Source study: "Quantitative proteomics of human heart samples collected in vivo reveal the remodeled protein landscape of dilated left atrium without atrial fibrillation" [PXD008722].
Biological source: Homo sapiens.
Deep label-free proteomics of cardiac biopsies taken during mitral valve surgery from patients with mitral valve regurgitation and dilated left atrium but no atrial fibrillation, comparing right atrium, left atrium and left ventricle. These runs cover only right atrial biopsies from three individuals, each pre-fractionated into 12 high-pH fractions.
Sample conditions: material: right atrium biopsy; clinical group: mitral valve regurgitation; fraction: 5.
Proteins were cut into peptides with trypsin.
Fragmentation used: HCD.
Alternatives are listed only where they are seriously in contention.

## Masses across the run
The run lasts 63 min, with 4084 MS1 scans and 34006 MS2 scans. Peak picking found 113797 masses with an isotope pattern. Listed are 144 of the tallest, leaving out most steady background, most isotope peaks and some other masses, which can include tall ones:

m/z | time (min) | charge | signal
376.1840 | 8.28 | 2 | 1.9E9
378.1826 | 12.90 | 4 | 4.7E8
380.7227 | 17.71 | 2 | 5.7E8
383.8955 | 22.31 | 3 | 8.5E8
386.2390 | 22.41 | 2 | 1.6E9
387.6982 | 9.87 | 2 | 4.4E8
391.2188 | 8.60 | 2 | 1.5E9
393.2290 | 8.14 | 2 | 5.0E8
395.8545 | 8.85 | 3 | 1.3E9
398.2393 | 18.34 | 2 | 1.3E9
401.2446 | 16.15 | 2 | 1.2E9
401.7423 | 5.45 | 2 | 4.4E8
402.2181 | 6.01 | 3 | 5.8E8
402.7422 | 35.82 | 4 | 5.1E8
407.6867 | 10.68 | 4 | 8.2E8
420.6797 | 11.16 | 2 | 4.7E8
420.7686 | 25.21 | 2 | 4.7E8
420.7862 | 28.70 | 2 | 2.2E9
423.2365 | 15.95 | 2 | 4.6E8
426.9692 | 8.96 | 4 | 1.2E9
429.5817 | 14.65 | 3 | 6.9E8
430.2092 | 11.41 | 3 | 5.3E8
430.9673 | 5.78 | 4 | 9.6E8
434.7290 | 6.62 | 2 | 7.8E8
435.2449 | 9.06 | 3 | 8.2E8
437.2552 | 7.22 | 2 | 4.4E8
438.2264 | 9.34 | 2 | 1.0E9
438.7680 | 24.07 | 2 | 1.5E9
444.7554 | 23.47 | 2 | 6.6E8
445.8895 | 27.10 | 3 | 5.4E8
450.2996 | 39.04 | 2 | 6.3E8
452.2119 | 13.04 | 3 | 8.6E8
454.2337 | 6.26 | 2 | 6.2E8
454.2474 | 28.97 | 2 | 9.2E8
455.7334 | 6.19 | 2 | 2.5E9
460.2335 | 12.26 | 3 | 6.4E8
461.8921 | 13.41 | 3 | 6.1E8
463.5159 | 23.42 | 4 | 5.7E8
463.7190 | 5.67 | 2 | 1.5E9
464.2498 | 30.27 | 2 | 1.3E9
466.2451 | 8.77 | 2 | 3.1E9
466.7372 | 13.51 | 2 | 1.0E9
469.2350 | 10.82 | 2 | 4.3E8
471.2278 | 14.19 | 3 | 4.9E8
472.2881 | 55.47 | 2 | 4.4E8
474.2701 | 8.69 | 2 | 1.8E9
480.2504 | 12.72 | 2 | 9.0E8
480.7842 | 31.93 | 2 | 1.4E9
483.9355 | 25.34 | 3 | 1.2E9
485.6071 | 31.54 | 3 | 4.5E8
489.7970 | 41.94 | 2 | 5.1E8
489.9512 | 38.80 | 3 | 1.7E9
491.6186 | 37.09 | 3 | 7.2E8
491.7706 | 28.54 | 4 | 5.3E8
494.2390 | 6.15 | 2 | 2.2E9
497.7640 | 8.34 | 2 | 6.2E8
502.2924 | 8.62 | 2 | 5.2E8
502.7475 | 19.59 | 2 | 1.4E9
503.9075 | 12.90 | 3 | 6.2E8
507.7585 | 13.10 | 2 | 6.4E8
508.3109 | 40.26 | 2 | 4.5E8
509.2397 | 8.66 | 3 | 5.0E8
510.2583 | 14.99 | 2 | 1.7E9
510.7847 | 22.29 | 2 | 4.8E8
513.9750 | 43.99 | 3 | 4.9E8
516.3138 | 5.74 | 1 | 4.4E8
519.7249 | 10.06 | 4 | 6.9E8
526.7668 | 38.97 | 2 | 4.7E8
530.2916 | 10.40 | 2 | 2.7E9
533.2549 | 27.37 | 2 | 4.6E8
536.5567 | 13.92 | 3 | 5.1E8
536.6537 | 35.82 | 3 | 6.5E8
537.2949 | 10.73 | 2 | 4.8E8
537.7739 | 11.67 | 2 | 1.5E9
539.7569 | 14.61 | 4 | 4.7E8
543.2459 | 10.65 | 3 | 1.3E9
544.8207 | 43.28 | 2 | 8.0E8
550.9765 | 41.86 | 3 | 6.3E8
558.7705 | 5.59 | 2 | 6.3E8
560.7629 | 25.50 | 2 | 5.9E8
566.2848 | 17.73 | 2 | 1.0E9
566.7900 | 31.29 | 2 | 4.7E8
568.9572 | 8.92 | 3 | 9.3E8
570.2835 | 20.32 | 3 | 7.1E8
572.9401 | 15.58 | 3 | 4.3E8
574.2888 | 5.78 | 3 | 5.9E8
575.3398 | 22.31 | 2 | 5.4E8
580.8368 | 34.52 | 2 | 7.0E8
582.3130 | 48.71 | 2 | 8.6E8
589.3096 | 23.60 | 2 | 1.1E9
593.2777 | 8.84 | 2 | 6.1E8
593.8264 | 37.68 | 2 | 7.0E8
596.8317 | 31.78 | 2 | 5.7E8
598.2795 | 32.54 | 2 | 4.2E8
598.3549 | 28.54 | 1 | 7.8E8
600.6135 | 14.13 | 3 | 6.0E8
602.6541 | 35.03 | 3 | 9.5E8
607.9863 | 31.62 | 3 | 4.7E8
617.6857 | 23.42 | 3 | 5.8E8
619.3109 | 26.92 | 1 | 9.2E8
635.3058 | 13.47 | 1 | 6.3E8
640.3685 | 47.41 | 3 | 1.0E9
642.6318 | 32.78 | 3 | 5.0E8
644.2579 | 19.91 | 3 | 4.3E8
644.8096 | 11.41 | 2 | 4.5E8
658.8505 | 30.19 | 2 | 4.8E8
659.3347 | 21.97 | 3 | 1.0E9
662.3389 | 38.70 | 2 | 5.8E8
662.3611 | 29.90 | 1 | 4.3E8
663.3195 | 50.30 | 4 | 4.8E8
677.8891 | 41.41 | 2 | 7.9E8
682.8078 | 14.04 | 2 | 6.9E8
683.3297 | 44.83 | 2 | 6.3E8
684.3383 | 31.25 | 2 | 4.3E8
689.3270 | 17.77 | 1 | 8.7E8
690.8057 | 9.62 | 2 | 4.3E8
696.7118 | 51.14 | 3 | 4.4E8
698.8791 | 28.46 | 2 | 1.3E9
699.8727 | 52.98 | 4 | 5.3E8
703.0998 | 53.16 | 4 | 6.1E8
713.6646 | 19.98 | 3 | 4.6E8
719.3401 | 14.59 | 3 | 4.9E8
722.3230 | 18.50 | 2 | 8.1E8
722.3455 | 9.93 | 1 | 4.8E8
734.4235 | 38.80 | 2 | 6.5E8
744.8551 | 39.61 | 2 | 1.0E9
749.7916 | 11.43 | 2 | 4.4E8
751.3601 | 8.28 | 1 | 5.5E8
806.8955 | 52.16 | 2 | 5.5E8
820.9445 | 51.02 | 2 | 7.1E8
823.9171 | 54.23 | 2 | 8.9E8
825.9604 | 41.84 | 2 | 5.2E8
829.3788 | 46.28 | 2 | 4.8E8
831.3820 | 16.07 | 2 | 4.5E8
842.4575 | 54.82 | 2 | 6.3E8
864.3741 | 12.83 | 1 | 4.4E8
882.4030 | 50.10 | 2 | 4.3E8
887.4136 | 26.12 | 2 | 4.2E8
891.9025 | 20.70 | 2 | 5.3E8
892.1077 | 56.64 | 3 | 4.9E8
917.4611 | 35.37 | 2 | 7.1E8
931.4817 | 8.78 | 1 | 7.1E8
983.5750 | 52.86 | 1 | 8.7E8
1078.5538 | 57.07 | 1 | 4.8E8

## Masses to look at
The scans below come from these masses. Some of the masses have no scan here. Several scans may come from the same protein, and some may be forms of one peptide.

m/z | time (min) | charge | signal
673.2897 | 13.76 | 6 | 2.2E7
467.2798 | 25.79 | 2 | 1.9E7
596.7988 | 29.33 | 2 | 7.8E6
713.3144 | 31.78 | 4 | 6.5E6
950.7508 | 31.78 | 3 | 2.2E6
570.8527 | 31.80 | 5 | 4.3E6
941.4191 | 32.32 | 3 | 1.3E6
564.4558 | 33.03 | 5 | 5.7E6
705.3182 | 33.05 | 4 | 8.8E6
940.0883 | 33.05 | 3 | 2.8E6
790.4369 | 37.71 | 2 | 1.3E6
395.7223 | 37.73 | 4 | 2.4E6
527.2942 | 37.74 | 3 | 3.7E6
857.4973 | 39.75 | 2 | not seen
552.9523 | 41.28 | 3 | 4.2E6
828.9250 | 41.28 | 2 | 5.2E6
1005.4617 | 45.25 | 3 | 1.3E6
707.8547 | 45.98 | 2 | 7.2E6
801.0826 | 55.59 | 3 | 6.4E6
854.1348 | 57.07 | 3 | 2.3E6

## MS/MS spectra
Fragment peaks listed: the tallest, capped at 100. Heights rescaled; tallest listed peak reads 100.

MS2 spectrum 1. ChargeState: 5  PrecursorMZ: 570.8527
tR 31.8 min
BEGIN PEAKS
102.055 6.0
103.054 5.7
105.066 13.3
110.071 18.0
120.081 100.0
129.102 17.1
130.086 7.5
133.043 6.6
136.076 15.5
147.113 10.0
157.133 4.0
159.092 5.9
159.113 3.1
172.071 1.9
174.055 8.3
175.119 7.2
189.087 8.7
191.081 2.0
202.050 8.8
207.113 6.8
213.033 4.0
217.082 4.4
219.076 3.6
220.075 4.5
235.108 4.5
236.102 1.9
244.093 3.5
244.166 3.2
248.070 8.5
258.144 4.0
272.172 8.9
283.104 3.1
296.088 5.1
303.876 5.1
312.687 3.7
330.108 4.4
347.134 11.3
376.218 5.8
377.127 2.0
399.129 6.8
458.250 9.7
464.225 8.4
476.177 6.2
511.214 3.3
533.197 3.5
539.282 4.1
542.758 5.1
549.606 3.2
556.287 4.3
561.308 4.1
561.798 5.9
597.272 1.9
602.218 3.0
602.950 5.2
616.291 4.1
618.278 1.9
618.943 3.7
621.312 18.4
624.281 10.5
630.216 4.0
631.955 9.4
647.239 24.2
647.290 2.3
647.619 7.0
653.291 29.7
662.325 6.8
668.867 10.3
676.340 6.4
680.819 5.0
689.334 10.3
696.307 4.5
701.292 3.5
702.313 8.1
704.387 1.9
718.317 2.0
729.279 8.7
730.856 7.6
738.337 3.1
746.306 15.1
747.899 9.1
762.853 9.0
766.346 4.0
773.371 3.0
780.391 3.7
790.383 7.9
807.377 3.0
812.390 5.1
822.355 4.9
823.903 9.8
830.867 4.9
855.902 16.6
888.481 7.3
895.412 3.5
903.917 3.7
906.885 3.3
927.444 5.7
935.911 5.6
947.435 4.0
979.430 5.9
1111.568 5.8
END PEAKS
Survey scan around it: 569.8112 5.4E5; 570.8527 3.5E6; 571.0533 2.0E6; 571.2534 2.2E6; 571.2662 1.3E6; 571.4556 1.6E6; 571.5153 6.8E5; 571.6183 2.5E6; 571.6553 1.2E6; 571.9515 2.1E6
Explained peaks:
102.055 immonium E
110.071 immonium H
120.081 immonium F
129.102 y1-H2O
130.086 y1-NH3
133.043 immonium C(cam)
136.076 immonium Y
147.113 y1
159.092 immonium W
172.071 int GN
191.081 a1
207.113 int FS-CO
220.075 int SC(cam)-CO
235.108 int FS
248.070 int SC(cam)
258.144 y2-NH3
330.108 b2-NH3
347.134 b2
376.218 y3
464.225 y7^2
476.177 b3
533.197 b4
539.282 y4
556.287 y9^2
624.281 y15^3
630.216 b5-NH3
647.239 b5
653.291 y16^3
676.340 y5
680.819 y11-NH3^2
689.334 y11^2
702.313 y17^3
718.317 a6
729.279 b6-NH3
730.856 y12-CH4SO^2
746.306 b6
762.853 y12^2
780.391 y13-CH4SO^2
790.383 y6
812.390 y13^2
823.903 y14-CH4SO^2
855.902 y14^2
903.917 y15-CH4SO^2
927.444 y7
935.911 y15^2
947.435 y16-CH4SO^2
979.430 y16^2
1111.568 y9
Best candidate: W(diox)QEGNVFSC(cam)SVM(ox)HEALHNHYTQK
Confidence in the match: 0.90
Source protein: Immunoglobulin heavy constant gamma 4 (IGHG4, P01861)

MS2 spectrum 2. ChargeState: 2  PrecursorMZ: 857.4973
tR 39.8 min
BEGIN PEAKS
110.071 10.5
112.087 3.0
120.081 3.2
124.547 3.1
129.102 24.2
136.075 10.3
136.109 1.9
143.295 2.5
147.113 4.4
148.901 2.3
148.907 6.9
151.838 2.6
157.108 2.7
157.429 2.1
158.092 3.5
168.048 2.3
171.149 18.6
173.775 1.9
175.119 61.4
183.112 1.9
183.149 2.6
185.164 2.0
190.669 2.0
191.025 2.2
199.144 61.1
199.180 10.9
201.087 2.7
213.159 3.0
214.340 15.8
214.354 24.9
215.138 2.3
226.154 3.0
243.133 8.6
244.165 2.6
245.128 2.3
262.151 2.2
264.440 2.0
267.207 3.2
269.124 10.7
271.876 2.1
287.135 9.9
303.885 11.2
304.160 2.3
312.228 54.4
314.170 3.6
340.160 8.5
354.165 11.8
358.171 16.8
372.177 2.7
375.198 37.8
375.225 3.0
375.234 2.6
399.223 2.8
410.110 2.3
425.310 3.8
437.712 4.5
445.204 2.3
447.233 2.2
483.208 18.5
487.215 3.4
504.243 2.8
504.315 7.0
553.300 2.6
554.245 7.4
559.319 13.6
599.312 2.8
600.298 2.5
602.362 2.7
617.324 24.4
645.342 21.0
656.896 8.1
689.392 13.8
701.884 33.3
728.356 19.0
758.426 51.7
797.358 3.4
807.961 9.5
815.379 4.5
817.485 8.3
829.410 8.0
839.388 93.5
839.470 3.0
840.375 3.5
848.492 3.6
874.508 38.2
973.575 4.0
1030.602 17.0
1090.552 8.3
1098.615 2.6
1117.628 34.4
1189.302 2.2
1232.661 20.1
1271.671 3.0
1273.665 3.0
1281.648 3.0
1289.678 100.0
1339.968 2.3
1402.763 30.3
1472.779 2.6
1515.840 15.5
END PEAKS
Explained peaks:
112.087 immonium R-NH3
157.108 y1-H2O
158.092 y1-NH3
171.149 a2
175.119 y1
185.164 int VL-CO
199.144 b2
213.159 int VL
262.151 y2
312.228 b3
375.234 y3
399.223 int LIGD
425.310 b4
559.319 y11^2
602.362 y5
645.342 y13^2
689.392 y6
701.884 y14^2
758.426 y15^2
807.961 y16^2
817.485 y7
848.492 precursor-H2O^2
874.508 y8
973.575 y9
1030.602 y10
1117.628 y11
1232.661 y12
1271.671 y13-H2O
1289.678 y13
1402.763 y14
1515.840 y15
Best candidate: VVLIGDSGVGKSNLLSR
Confidence in the match: 0.99
Source protein: Ras-related protein Rab-11B (RAB11B, Q15907) (or a close relative)

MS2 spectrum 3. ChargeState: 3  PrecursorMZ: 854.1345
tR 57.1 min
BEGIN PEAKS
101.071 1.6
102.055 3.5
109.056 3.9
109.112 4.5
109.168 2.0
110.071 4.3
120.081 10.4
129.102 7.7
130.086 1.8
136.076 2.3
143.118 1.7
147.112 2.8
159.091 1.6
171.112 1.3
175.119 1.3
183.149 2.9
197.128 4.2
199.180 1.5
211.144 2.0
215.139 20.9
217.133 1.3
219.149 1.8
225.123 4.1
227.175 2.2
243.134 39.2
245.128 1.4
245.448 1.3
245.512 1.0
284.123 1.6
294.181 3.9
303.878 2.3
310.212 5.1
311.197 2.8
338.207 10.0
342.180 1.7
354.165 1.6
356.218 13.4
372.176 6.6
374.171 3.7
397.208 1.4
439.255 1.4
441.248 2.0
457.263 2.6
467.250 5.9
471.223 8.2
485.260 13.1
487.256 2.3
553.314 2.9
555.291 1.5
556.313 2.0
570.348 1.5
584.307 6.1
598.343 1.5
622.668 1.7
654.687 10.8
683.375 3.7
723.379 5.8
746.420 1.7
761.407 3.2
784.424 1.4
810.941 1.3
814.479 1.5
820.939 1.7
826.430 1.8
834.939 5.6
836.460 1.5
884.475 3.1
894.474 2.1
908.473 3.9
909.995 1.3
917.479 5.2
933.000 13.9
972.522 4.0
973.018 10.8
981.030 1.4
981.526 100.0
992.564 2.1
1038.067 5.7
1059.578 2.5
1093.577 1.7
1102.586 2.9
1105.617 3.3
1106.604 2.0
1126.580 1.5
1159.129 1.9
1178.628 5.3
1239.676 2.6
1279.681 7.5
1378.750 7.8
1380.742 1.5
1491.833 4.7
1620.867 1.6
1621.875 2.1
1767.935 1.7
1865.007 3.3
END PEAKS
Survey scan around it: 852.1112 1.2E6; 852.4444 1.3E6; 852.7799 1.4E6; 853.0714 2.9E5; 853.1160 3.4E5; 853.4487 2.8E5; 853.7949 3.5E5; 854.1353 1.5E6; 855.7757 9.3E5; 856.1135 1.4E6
Explained peaks:
102.055 a1
120.081 immonium F
129.102 y1-H2O
130.086 y1-NH3
147.112 y1
183.149 int LP-CO
199.180 int LI-CO
211.144 int LP
215.139 a2
217.133 int PF-CO
225.123 b2-H2O
227.175 int LI
243.134 b2
245.128 int PF
294.181 y2
338.207 b3-H2O
342.180 int PPF
356.218 b3
374.171 int PFE
441.248 y3
457.263 a4
467.250 b4-H2O
471.223 int PPFE
485.260 b4
487.256 int PFEI
555.291 y4
570.348 a5
584.307 int PPFEI
598.343 b5
683.375 int PPFEIV
723.379 y6
746.420 y13^2
810.941 y14^2
836.460 y7
884.475 y15^2
909.995 b16-H2O^2
933.000 y16^2
972.522 y17-H2O^2
973.018 y17-NH3^2
981.526 y17^2
992.564 y8
1038.067 y18^2
1093.577 y19-H2O^2
1102.586 y19^2
1159.129 y20^2
1178.628 y10
1279.681 y11
1378.750 y12
1491.833 y13
1620.867 y14
1621.875 y14 13C
1767.935 y15
1865.007 y16
Best candidate: ELIELPPFEIVTGERLPANFFK isolated at M+1
Confidence in the match: 0.99
Source protein: C->U-editing enzyme APOBEC-2 (APOBEC2, Q9Y235)

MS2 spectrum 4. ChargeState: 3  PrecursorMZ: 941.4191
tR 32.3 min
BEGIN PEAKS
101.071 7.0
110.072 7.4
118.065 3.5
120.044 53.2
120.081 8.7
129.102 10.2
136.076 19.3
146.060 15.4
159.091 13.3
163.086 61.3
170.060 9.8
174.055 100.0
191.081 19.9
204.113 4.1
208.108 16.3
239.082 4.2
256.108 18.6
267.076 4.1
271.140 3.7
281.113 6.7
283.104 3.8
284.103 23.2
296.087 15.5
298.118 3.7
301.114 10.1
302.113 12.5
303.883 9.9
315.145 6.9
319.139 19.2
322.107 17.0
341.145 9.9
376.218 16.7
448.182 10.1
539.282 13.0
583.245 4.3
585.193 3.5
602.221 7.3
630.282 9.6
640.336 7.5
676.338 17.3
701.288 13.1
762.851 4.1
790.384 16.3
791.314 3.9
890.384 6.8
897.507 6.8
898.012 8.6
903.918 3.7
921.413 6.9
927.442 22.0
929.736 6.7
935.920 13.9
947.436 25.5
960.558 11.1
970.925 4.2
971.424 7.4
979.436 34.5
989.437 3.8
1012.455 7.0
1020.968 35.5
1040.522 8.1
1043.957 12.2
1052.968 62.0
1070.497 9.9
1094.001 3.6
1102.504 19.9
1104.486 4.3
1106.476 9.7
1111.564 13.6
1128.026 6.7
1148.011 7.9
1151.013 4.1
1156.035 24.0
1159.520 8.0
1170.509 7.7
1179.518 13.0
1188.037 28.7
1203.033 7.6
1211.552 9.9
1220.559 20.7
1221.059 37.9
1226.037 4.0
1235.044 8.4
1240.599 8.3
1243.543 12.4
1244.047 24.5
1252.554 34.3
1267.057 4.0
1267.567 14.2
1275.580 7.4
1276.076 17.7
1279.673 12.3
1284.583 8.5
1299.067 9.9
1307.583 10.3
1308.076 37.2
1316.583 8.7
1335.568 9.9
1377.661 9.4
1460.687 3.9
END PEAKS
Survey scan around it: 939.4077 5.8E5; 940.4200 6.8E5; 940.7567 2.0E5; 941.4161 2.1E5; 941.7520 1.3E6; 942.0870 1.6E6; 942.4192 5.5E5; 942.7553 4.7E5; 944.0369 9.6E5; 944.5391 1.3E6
Against scan 1, this peptide measures about 27.99 Da lighter. The peaks in common include scan 1's y4, y5, y6, y7, y9, y12^2, y15^2 and y16^2. Shifted by that mass: scan 1's b2 to 319.139, b3 to 448.182.
Explained peaks:
101.071 immonium Q
110.072 immonium H
120.081 immonium F
129.102 y1-H2O
136.076 immonium Y
159.091 immonium W
163.086 a1
271.140 int GNV
283.104 int EGN-H2O
301.114 int EGN
302.113 b2-NH3
319.139 b2
376.218 y3
448.182 b3
539.282 y4
602.221 b5-NH3
676.338 y5
701.288 b6-NH3
762.851 y12^2
790.384 y6
903.918 y15-CH4SO^2
927.442 y7
935.920 y15^2
947.436 y16-CH4SO^2
970.925 y16-NH3^2
971.424 y16-NH3^2 13C
979.436 y16^2
1020.968 y17-CH4SO^2
1040.522 y8
1043.957 y17-H2O^2
1052.968 y17^2
1070.497 y18-CH4SO^2
1094.001 y18-NH3^2
1102.504 y18^2
1111.564 y9
1151.013 y19-NH3^2
1156.035 y20-CH4SO^2
1159.520 y19^2
1179.518 y20-NH3^2
1188.037 y20^2
1220.559 y21-CH4SO^2
1221.059 y21-CH4SO^2 13C
1240.599 y10
1243.543 y21-H2O^2
1244.047 y21-NH3^2
1252.554 y21^2
1284.583 y22-CH4SO^2
1307.583 y22-H2O^2
1308.076 y22-NH3^2
1316.583 y22^2
1377.661 y11
Best candidate: W(kyn)QEGNVFSC(cam)SVM(ox)HEALHNHYTQK
Confidence in the match: 0.90
Source protein: Immunoglobulin heavy constant gamma 4 (IGHG4, P01861)

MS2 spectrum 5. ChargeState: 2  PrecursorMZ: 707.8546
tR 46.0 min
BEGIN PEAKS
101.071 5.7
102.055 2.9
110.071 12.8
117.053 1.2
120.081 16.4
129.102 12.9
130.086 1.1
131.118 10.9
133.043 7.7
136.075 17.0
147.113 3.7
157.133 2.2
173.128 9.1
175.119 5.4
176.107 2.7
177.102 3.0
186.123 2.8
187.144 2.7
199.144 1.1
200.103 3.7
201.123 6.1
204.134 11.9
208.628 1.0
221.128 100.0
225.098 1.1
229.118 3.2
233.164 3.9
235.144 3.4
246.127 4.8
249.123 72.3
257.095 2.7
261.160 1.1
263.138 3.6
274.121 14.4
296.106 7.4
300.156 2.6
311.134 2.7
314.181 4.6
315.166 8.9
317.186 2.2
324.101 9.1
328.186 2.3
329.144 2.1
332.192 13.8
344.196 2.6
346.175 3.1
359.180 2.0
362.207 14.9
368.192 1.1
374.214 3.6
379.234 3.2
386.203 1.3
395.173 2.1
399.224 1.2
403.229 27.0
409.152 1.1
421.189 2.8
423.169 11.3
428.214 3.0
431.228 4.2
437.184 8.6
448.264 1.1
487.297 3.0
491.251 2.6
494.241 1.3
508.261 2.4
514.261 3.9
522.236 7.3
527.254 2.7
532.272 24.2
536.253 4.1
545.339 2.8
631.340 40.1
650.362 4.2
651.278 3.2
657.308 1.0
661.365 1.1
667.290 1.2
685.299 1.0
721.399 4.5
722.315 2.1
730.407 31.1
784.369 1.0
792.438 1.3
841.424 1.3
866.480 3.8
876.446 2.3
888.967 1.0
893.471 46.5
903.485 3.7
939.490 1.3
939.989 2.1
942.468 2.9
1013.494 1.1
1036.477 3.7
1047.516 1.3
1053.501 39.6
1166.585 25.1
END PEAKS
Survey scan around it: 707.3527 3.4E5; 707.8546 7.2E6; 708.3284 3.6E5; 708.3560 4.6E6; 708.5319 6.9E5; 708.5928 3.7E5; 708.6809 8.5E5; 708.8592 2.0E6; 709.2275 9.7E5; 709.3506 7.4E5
Explained peaks:
101.071 immonium Q
102.055 immonium E
120.081 immonium F
129.102 y1-H2O
130.086 y1-NH3
133.043 immonium C(cam)
136.075 immonium Y
147.113 y1
186.123 y2-H2O
199.144 int VV
200.103 int AQ
201.123 int VE-CO
204.134 y2
221.128 a2
229.118 int VE
233.164 int FL-CO
235.144 int YV-CO
246.127 int LC(cam)-CO
249.123 b2
261.160 int FL
263.138 int YV
274.121 int LC(cam)
296.106 int C(cam)Y-CO
300.156 int VEA
311.134 int EAQ-H2O
314.181 y3-H2O
315.166 y3-NH3
324.101 int C(cam)Y
328.186 int VVE
329.144 int EAQ
332.192 y3
344.196 b3-H2O
362.207 b3
386.203 y4-NH3
399.224 int VVEA
403.229 y4
421.189 int FLC(cam)
423.169 int C(cam)YV
428.214 int VEAQ
437.184 int LC(cam)Y
491.251 int YVVE
494.241 a4
514.261 y5-H2O
522.236 b4
527.254 y9^2
532.272 y5
536.253 int LC(cam)YV
631.340 y6
657.308 a5
667.290 b5-H2O
685.299 b5
730.407 y7
784.369 b6
876.446 y8-NH3
893.471 y8
1036.477 y9-NH3
1053.501 y9
1166.585 y10
Best candidate: TFLC(cam)YVVEAQGK
Confidence in the match: 0.99
Source protein: C->U-editing enzyme APOBEC-2 (APOBEC2, Q9Y235)

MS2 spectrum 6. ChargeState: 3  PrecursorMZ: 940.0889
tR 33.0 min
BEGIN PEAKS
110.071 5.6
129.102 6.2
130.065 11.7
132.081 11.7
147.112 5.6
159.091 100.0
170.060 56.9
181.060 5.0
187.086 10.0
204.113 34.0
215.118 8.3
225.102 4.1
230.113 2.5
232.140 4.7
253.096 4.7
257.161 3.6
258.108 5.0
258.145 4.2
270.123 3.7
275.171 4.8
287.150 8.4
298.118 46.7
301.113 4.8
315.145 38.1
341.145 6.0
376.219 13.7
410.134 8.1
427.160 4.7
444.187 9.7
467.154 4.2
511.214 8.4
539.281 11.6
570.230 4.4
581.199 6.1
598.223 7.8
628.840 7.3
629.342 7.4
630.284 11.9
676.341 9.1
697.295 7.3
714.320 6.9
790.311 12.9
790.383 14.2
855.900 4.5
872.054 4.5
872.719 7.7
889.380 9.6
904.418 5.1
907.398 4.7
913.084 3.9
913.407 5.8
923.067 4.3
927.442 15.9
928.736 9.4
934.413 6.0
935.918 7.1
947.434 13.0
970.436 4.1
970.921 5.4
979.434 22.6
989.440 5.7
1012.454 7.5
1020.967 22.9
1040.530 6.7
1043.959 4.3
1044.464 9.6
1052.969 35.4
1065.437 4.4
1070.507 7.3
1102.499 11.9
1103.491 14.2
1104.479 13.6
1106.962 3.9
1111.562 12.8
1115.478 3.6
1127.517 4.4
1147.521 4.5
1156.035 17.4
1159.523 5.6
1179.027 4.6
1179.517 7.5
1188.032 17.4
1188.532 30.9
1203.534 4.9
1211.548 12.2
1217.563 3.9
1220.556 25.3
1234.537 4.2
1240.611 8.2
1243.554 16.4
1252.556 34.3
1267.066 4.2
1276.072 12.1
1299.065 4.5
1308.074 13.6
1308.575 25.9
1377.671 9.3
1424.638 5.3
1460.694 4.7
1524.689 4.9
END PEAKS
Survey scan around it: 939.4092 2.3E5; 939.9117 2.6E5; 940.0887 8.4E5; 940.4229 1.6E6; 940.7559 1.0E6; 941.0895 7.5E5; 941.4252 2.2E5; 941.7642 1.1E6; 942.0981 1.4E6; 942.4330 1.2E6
Against scan 4, this peptide measures about 3.99 Da lighter. Shared peaks include that scan's y11, y15^2, y16^2, y17^2, y18^2, y19^2, y20^2 and y21^2. Shifted by that mass: that scan's b2 to 315.145, b3 to 444.187.
Explained peaks:
110.071 immonium H
129.102 y1-H2O
147.112 y1
159.091 immonium W
230.113 int TQ
257.161 y2-H2O
258.108 int QE
258.145 y2-NH3
275.171 y2
287.150 a2
298.118 b2-NH3
301.113 int EGN
315.145 b2
376.219 y3
427.160 b3-NH3
444.187 b3
539.281 y4
598.223 b5-NH3
676.341 y5
697.295 b6-NH3
714.320 b6
790.383 y6
855.900 y14^2
927.442 y7
934.413 precursor-NH3^3
935.918 y15^2
947.434 y16-CH4SO^2
970.436 y16-H2O^2
970.921 y16-NH3^2
979.434 y16^2
1020.967 y17-CH4SO^2
1040.530 y8
1043.959 y17-H2O^2
1044.464 y17-NH3^2
1052.969 y17^2
1070.507 y18-CH4SO^2
1102.499 y18^2
1111.562 y9
1156.035 y20-CH4SO^2
1159.523 y19^2
1179.027 y20-H2O^2
1179.517 y20-NH3^2
1188.032 y20^2
1188.532 y20^2 13C
1220.556 y21-CH4SO^2
1240.611 y10
1243.554 y21-H2O^2
1252.556 y21^2
1308.074 y22-NH3^2
1308.575 y22-NH3^2 13C
1377.671 y11
1460.694 y12-CH4SO
1524.689 y12
Best candidate: WQEGNVFSC(cam)SVM(ox)HEALHNHYTQK
Confidence in the match: 0.99
Source protein: Immunoglobulin heavy constant gamma 4 (IGHG4, P01861)

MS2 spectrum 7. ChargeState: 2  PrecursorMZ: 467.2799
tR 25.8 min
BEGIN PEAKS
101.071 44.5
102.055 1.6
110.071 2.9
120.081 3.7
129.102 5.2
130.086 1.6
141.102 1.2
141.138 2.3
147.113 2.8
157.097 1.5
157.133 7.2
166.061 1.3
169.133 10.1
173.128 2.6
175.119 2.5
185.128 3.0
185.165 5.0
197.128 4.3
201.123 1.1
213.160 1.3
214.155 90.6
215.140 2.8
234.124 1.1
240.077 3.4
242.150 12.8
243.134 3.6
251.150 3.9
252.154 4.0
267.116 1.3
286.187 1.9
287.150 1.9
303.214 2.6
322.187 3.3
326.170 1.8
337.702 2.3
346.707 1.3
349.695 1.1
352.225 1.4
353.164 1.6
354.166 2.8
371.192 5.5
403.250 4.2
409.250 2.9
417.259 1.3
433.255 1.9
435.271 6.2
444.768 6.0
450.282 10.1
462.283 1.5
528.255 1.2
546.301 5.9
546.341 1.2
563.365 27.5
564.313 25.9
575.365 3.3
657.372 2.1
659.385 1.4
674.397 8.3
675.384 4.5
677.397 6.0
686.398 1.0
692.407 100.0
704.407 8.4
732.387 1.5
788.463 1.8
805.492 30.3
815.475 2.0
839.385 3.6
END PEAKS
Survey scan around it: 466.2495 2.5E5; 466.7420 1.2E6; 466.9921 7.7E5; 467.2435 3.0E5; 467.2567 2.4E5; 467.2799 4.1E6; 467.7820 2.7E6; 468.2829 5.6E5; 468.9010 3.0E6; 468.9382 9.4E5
Explained peaks:
101.071 a1
102.055 immonium E
120.081 immonium F
175.119 y1
214.155 a2
215.140 int LE-CO
242.150 b2
243.134 int LE
322.187 y2
337.702 y5-H2O^2
346.707 y5^2
354.166 b3-NH3
371.192 b3
403.250 y6^2
433.255 y3-NH3
450.282 y3
546.341 y4-NH3
563.365 y4
674.397 y5-H2O
675.384 y5-NH3
692.407 y5
788.463 y6-NH3
805.492 y6
Best candidate: QLELKFR
Confidence in the match: 0.75

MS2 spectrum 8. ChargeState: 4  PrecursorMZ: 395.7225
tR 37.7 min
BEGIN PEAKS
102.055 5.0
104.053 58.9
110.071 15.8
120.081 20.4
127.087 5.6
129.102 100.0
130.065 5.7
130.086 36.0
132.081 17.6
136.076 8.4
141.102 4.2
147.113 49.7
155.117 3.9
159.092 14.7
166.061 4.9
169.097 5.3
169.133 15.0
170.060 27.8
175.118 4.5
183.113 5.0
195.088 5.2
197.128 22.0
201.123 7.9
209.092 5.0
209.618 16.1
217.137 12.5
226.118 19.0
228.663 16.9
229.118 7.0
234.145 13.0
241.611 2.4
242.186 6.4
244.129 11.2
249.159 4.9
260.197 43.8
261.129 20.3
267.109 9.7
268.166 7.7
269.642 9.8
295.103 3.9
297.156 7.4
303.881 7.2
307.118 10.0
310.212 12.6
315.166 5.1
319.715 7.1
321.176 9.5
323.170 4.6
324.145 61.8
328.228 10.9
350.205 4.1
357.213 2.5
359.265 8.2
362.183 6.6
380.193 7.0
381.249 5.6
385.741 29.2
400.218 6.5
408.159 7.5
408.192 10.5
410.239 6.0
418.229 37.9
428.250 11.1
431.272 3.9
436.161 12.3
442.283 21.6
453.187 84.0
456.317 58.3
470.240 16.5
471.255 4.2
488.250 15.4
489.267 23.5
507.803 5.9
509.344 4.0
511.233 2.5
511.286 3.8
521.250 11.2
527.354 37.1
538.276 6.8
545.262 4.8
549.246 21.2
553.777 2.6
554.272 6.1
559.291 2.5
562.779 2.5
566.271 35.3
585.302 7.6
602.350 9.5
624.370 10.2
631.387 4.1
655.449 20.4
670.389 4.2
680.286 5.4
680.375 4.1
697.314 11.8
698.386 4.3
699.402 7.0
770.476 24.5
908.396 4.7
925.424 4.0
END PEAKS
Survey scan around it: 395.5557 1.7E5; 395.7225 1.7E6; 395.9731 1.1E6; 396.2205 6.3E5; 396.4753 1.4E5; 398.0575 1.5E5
Explained peaks:
102.055 immonium E
104.053 immonium M
110.071 immonium H
129.102 y1-H2O
130.086 y1-NH3
141.102 int AP-CO
147.113 y1
159.092 immonium W
169.097 int AP
169.133 int PV-CO
197.128 int PV
201.123 int LD-CO
228.663 y4^2
229.118 int LD
242.186 y2-H2O
244.129 int DK
260.197 y2
267.109 int HE
268.166 int APV
310.212 int PVL
315.166 int DKA
319.715 y6-NH3^2
324.145 b2
328.228 y6^2
357.213 int LDK
359.265 y3
362.183 int HEL-H2O
380.193 int HEL
381.249 int APVL
385.741 y7^2
428.250 int LDKA
442.283 y8^2
453.187 b3
456.317 y4
488.250 int MLDK
507.803 y9^2
511.233 int HELM
527.354 y5
538.276 a4
553.777 b9-H2O^2
554.272 b9-NH3^2
562.779 b9^2
566.271 b4
655.449 y6
697.314 b5
770.476 y7
925.424 b7
Best candidate: WHELMLDKAPVLK
Confidence in the match: 0.99
Source protein: Acid ceramidase (ASAH1, Q13510)

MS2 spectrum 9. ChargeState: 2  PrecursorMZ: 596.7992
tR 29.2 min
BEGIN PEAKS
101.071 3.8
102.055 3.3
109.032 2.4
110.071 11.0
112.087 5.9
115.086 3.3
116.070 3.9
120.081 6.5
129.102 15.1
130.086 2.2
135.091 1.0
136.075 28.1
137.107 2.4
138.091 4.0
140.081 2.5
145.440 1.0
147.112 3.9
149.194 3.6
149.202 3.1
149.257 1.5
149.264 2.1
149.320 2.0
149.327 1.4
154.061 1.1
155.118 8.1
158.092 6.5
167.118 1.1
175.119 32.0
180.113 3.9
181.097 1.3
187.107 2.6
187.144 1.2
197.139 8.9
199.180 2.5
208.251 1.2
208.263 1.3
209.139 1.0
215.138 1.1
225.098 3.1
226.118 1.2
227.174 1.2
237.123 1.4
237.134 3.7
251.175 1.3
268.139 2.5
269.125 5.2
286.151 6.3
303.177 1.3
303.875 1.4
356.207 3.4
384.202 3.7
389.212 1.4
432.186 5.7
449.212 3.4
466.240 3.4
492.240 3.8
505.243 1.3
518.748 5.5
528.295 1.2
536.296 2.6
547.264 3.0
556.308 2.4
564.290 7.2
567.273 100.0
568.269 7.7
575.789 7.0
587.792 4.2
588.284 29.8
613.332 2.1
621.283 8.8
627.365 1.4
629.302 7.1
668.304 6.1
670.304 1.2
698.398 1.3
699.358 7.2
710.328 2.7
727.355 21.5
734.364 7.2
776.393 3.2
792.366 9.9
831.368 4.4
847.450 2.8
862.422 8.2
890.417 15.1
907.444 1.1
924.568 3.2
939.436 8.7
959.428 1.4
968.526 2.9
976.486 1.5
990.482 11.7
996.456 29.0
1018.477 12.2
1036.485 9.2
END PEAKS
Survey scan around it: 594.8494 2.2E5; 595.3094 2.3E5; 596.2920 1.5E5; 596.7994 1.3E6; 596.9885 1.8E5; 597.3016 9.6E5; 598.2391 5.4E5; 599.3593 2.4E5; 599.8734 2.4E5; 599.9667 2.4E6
Explained peaks: no assignments
Best candidate: none found

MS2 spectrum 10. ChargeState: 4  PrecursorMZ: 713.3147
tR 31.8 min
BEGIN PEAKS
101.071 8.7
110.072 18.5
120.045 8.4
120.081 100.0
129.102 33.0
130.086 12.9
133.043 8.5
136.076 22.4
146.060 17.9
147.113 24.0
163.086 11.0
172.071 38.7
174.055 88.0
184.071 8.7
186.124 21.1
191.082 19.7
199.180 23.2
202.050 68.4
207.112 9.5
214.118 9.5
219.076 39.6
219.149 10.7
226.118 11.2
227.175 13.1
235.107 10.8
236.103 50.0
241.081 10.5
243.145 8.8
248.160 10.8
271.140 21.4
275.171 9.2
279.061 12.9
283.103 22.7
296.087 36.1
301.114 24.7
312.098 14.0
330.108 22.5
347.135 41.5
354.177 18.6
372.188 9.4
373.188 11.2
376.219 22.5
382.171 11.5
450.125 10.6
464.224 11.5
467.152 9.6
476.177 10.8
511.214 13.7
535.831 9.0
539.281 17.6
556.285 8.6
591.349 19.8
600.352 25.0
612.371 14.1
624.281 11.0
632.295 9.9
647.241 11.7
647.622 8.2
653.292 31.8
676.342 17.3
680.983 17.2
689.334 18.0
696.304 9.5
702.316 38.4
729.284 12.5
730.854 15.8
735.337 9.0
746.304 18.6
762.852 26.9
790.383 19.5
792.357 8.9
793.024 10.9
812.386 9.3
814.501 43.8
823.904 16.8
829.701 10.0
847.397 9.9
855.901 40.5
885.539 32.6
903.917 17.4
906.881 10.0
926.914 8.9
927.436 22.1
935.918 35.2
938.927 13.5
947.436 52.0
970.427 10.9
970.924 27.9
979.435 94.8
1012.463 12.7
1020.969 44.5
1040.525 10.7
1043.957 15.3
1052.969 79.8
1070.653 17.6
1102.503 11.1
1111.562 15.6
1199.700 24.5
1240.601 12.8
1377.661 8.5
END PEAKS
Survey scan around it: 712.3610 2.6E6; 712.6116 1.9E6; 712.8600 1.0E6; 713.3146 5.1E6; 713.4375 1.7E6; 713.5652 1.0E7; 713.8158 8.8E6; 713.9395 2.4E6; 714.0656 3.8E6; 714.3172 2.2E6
Same neutral mass as scan 1, at another charge and at about the same time. The peaks in common include scan 1's y12^2, y13^2, y14^2, y15^2, y15^3, y16^2, y16^3 and y17^3.
Explained peaks:
101.071 immonium Q
110.072 immonium H
120.081 immonium F
129.102 y1-H2O
130.086 y1-NH3
133.043 immonium C(cam)
136.076 immonium Y
147.113 y1
172.071 int GN
186.124 int NV-CO
191.082 a1
207.112 int FS-CO
214.118 int NV
226.118 y5^3
235.107 int FS
271.140 int GNV
275.171 y2
283.103 int EGN-H2O
301.114 int EGN
330.108 b2-NH3
347.135 b2
376.219 y3
464.224 y7^2
476.177 b3
539.281 y4
556.285 y9^2
624.281 y15^3
647.241 b5
653.292 y16^3
676.342 y5
689.334 y11^2
702.316 y17^3
729.284 b6-NH3
730.854 y12-CH4SO^2
735.337 y18^3
746.304 b6
762.852 y12^2
790.383 y6
792.357 y20^3
812.386 y13^2
823.904 y14-CH4SO^2
847.397 y14-NH3^2
855.901 y14^2
903.917 y15-CH4SO^2
926.914 y15-H2O^2
927.436 y7
935.918 y15^2
947.436 y16-CH4SO^2
970.427 y16-H2O^2
970.924 y16-NH3^2
979.435 y16^2
1020.969 y17-CH4SO^2
1040.525 y8
1043.957 y17-H2O^2
1052.969 y17^2
1102.503 y18^2
1111.562 y9
1240.601 y10
1377.661 y11
Best candidate: W(diox)QEGNVFSC(cam)SVM(ox)HEALHNHYTQK
Confidence in the match: 0.90
Source protein: Immunoglobulin heavy constant gamma 4 (IGHG4, P01861)

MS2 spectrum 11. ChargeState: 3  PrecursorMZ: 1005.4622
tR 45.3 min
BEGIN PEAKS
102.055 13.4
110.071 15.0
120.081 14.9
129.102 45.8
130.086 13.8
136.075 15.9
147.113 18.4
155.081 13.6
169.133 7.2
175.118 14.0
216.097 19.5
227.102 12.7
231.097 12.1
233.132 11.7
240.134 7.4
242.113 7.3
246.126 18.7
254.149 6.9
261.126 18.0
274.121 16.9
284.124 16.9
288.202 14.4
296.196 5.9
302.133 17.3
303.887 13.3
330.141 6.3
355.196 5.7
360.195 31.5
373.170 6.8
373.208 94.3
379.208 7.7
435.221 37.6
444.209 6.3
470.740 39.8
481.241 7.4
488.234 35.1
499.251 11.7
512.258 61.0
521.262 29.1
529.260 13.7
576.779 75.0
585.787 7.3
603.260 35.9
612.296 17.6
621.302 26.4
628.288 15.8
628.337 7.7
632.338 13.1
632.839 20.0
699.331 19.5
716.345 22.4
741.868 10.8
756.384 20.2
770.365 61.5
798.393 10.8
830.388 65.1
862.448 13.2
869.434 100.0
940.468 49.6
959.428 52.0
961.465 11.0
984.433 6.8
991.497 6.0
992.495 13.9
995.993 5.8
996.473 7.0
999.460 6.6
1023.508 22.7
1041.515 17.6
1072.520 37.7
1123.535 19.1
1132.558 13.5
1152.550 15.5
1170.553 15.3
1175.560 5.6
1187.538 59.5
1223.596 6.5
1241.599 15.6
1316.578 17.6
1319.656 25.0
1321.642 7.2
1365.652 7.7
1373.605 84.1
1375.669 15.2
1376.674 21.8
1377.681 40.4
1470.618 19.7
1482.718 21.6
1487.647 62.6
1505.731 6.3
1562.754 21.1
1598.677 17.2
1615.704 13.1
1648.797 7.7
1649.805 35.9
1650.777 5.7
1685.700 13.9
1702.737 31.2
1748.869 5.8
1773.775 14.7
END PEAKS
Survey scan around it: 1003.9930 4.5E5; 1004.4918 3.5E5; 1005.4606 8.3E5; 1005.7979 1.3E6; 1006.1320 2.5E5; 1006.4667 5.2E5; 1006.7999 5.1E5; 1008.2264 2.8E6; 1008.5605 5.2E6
Explained peaks:
102.055 immonium E
129.102 y1-H2O
130.086 y1-NH3
147.113 y1
216.097 int SQ
227.102 int PE
231.097 int TE
242.113 b2
302.133 y5^2
330.141 int SQN
355.196 y3-H2O
373.170 int ATEA
373.208 y3
435.221 b8^2
470.740 b9^2
481.241 b4-H2O
488.234 y4
499.251 b4
512.258 b10-H2O^2
521.262 b10^2
576.779 b11-H2O^2
585.787 b11^2
603.260 y5
612.296 b12-H2O^2
621.302 b12^2
628.288 b5
699.331 b6
716.345 y6
770.365 b7
830.388 y7
869.434 b8
940.468 b9
959.428 y8
999.460 precursor-H2O^3
1023.508 b10-H2O
1041.515 b10
1072.520 y9
1152.550 b11-H2O
1170.553 b11
1187.538 y10
1223.596 b12-H2O
1241.599 b12
1316.578 y11
1373.605 y12
1470.618 y13-NH3
1487.647 y13
1598.677 y14-NH3
1615.704 y14
1685.700 y15-NH3
1702.737 y15
1773.775 y16
Best candidate: (ac)-AQKEEAAVATEAASQNGEDLENLDDPEK
Confidence in the match: 0.99
Source protein: C->U-editing enzyme APOBEC-2 (APOBEC2, Q9Y235)

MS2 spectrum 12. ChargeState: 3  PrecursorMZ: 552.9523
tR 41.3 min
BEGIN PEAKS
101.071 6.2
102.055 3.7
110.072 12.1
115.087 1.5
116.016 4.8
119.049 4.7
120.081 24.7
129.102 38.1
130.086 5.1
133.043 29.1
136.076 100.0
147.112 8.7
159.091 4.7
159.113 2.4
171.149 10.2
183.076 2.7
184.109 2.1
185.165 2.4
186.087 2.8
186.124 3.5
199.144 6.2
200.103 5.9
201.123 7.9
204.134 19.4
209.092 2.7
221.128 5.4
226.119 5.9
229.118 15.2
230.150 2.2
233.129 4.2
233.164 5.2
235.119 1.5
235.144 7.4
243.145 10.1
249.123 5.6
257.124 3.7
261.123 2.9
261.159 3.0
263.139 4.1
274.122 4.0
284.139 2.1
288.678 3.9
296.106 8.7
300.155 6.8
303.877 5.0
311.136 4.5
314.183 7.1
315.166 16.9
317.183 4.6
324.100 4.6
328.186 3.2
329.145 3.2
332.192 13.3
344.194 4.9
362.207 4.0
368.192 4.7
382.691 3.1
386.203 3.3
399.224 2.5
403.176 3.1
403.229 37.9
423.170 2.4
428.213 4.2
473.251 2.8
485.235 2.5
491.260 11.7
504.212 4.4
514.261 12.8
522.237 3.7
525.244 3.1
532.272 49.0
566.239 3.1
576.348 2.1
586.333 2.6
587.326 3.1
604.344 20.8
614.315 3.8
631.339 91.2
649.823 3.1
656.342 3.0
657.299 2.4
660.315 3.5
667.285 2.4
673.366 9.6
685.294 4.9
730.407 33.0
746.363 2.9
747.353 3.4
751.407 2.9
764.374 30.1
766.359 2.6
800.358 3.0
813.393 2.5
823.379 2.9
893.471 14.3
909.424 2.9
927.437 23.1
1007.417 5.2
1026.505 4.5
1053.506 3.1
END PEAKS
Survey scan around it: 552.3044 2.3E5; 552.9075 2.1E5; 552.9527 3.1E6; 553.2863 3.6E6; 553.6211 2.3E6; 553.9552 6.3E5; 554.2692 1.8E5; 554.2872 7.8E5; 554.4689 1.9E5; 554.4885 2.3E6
Compared with scan 5, this peptide measures about 242.14 Da heavier. Shared peaks include that scan's y2, y3, y4, y5, y6, y7, y8 and y9. Shifted by that mass: that scan's b2 to 491.260 (b4 here), b3 to 604.344 (b5 here), b4 to 764.374 (b6 here), b5 to 927.437 (b7 here), b6 to 1026.505 (b8 here).
Explained peaks:
101.071 immonium Q
102.055 immonium E
120.081 immonium F
129.102 y1-H2O
130.086 y1-NH3
133.043 immonium C(cam)
136.076 immonium Y
147.112 y1
171.149 int VV-CO
186.087 int QG
186.124 y2-H2O
199.144 int VV
200.103 int AQ
201.123 int VE-CO
204.134 y2
221.128 int TF-CO
226.119 b2-NH3
229.118 int VE
230.150 int KT
233.164 int FL-CO
235.144 int YV-CO
243.145 b2
249.123 int TF
257.124 int AQG
261.159 int FL
263.139 int YV
274.122 int LC(cam)
296.106 int C(cam)Y-CO
300.155 int VEA
311.136 int EAQ-H2O
314.183 y3-H2O
315.166 y3-NH3
324.100 int C(cam)Y
328.186 int VVE
329.145 int EAQ
332.192 y3
344.194 b3
362.207 int TFL
382.691 b6^2
386.203 y4-NH3
399.224 int VVEA
403.229 y4
423.170 int C(cam)YV
428.213 int VEAQ
473.251 b4-H2O
491.260 b4
514.261 y5-H2O
522.237 int TFLC(cam)
532.272 y5
576.348 a5
586.333 b5-H2O
604.344 b5
614.315 y6-NH3
631.339 y6
730.407 y7
746.363 b6-H2O
747.353 b6-NH3
764.374 b6
893.471 y8
909.424 b7-H2O
927.437 b7
1026.505 b8
1053.506 y9
Best candidate: NKTFLC(cam)YVVEAQGK
Confidence in the match: 0.99
Source protein: C->U-editing enzyme APOBEC-2 (APOBEC2, Q9Y235)

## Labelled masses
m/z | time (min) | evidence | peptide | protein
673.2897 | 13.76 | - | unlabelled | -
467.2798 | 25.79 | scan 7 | QLELKFR (uncertain) | -
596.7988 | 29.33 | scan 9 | unlabelled | -
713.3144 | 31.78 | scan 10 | W(diox)QEGNVFSC(cam)SVM(ox)HEALHNHYTQK | IGHG4
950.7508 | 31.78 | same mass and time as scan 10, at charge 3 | W(diox)QEGNVFSC(cam)SVM(ox)HEALHNHYTQK | IGHG4
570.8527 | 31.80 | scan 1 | W(diox)QEGNVFSC(cam)SVM(ox)HEALHNHYTQK | IGHG4
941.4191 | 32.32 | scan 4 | W(kyn)QEGNVFSC(cam)SVM(ox)HEALHNHYTQK | IGHG4
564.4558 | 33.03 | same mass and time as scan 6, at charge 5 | WQEGNVFSC(cam)SVM(ox)HEALHNHYTQK | IGHG4
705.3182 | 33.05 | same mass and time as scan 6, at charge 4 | WQEGNVFSC(cam)SVM(ox)HEALHNHYTQK | IGHG4
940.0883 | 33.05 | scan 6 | WQEGNVFSC(cam)SVM(ox)HEALHNHYTQK | IGHG4
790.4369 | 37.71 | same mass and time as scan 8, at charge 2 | WHELMLDKAPVLK | ASAH1
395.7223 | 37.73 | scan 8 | WHELMLDKAPVLK | ASAH1
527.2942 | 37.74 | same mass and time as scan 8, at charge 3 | WHELMLDKAPVLK | ASAH1
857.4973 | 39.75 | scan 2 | VVLIGDSGVGKSNLLSR | RAB11B (or a close relative)
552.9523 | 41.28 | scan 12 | NKTFLC(cam)YVVEAQGK | APOBEC2
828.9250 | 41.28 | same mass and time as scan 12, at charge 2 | NKTFLC(cam)YVVEAQGK | APOBEC2
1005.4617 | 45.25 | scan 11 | (ac)-AQKEEAAVATEAASQNGEDLENLDDPEK | APOBEC2
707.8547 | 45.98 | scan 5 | TFLC(cam)YVVEAQGK | APOBEC2
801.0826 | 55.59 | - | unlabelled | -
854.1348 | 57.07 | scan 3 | ELIELPPFEIVTGERLPANFFK isolated at M+1 | APOBEC2

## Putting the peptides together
- Scans 3, 5, 11 and 12: 4 peptides of C->U-editing enzyme APOBEC-2 (APOBEC2, Q9Y235). These scans cover residues 2-29, 32-53 and 66-79 of its 224 residues.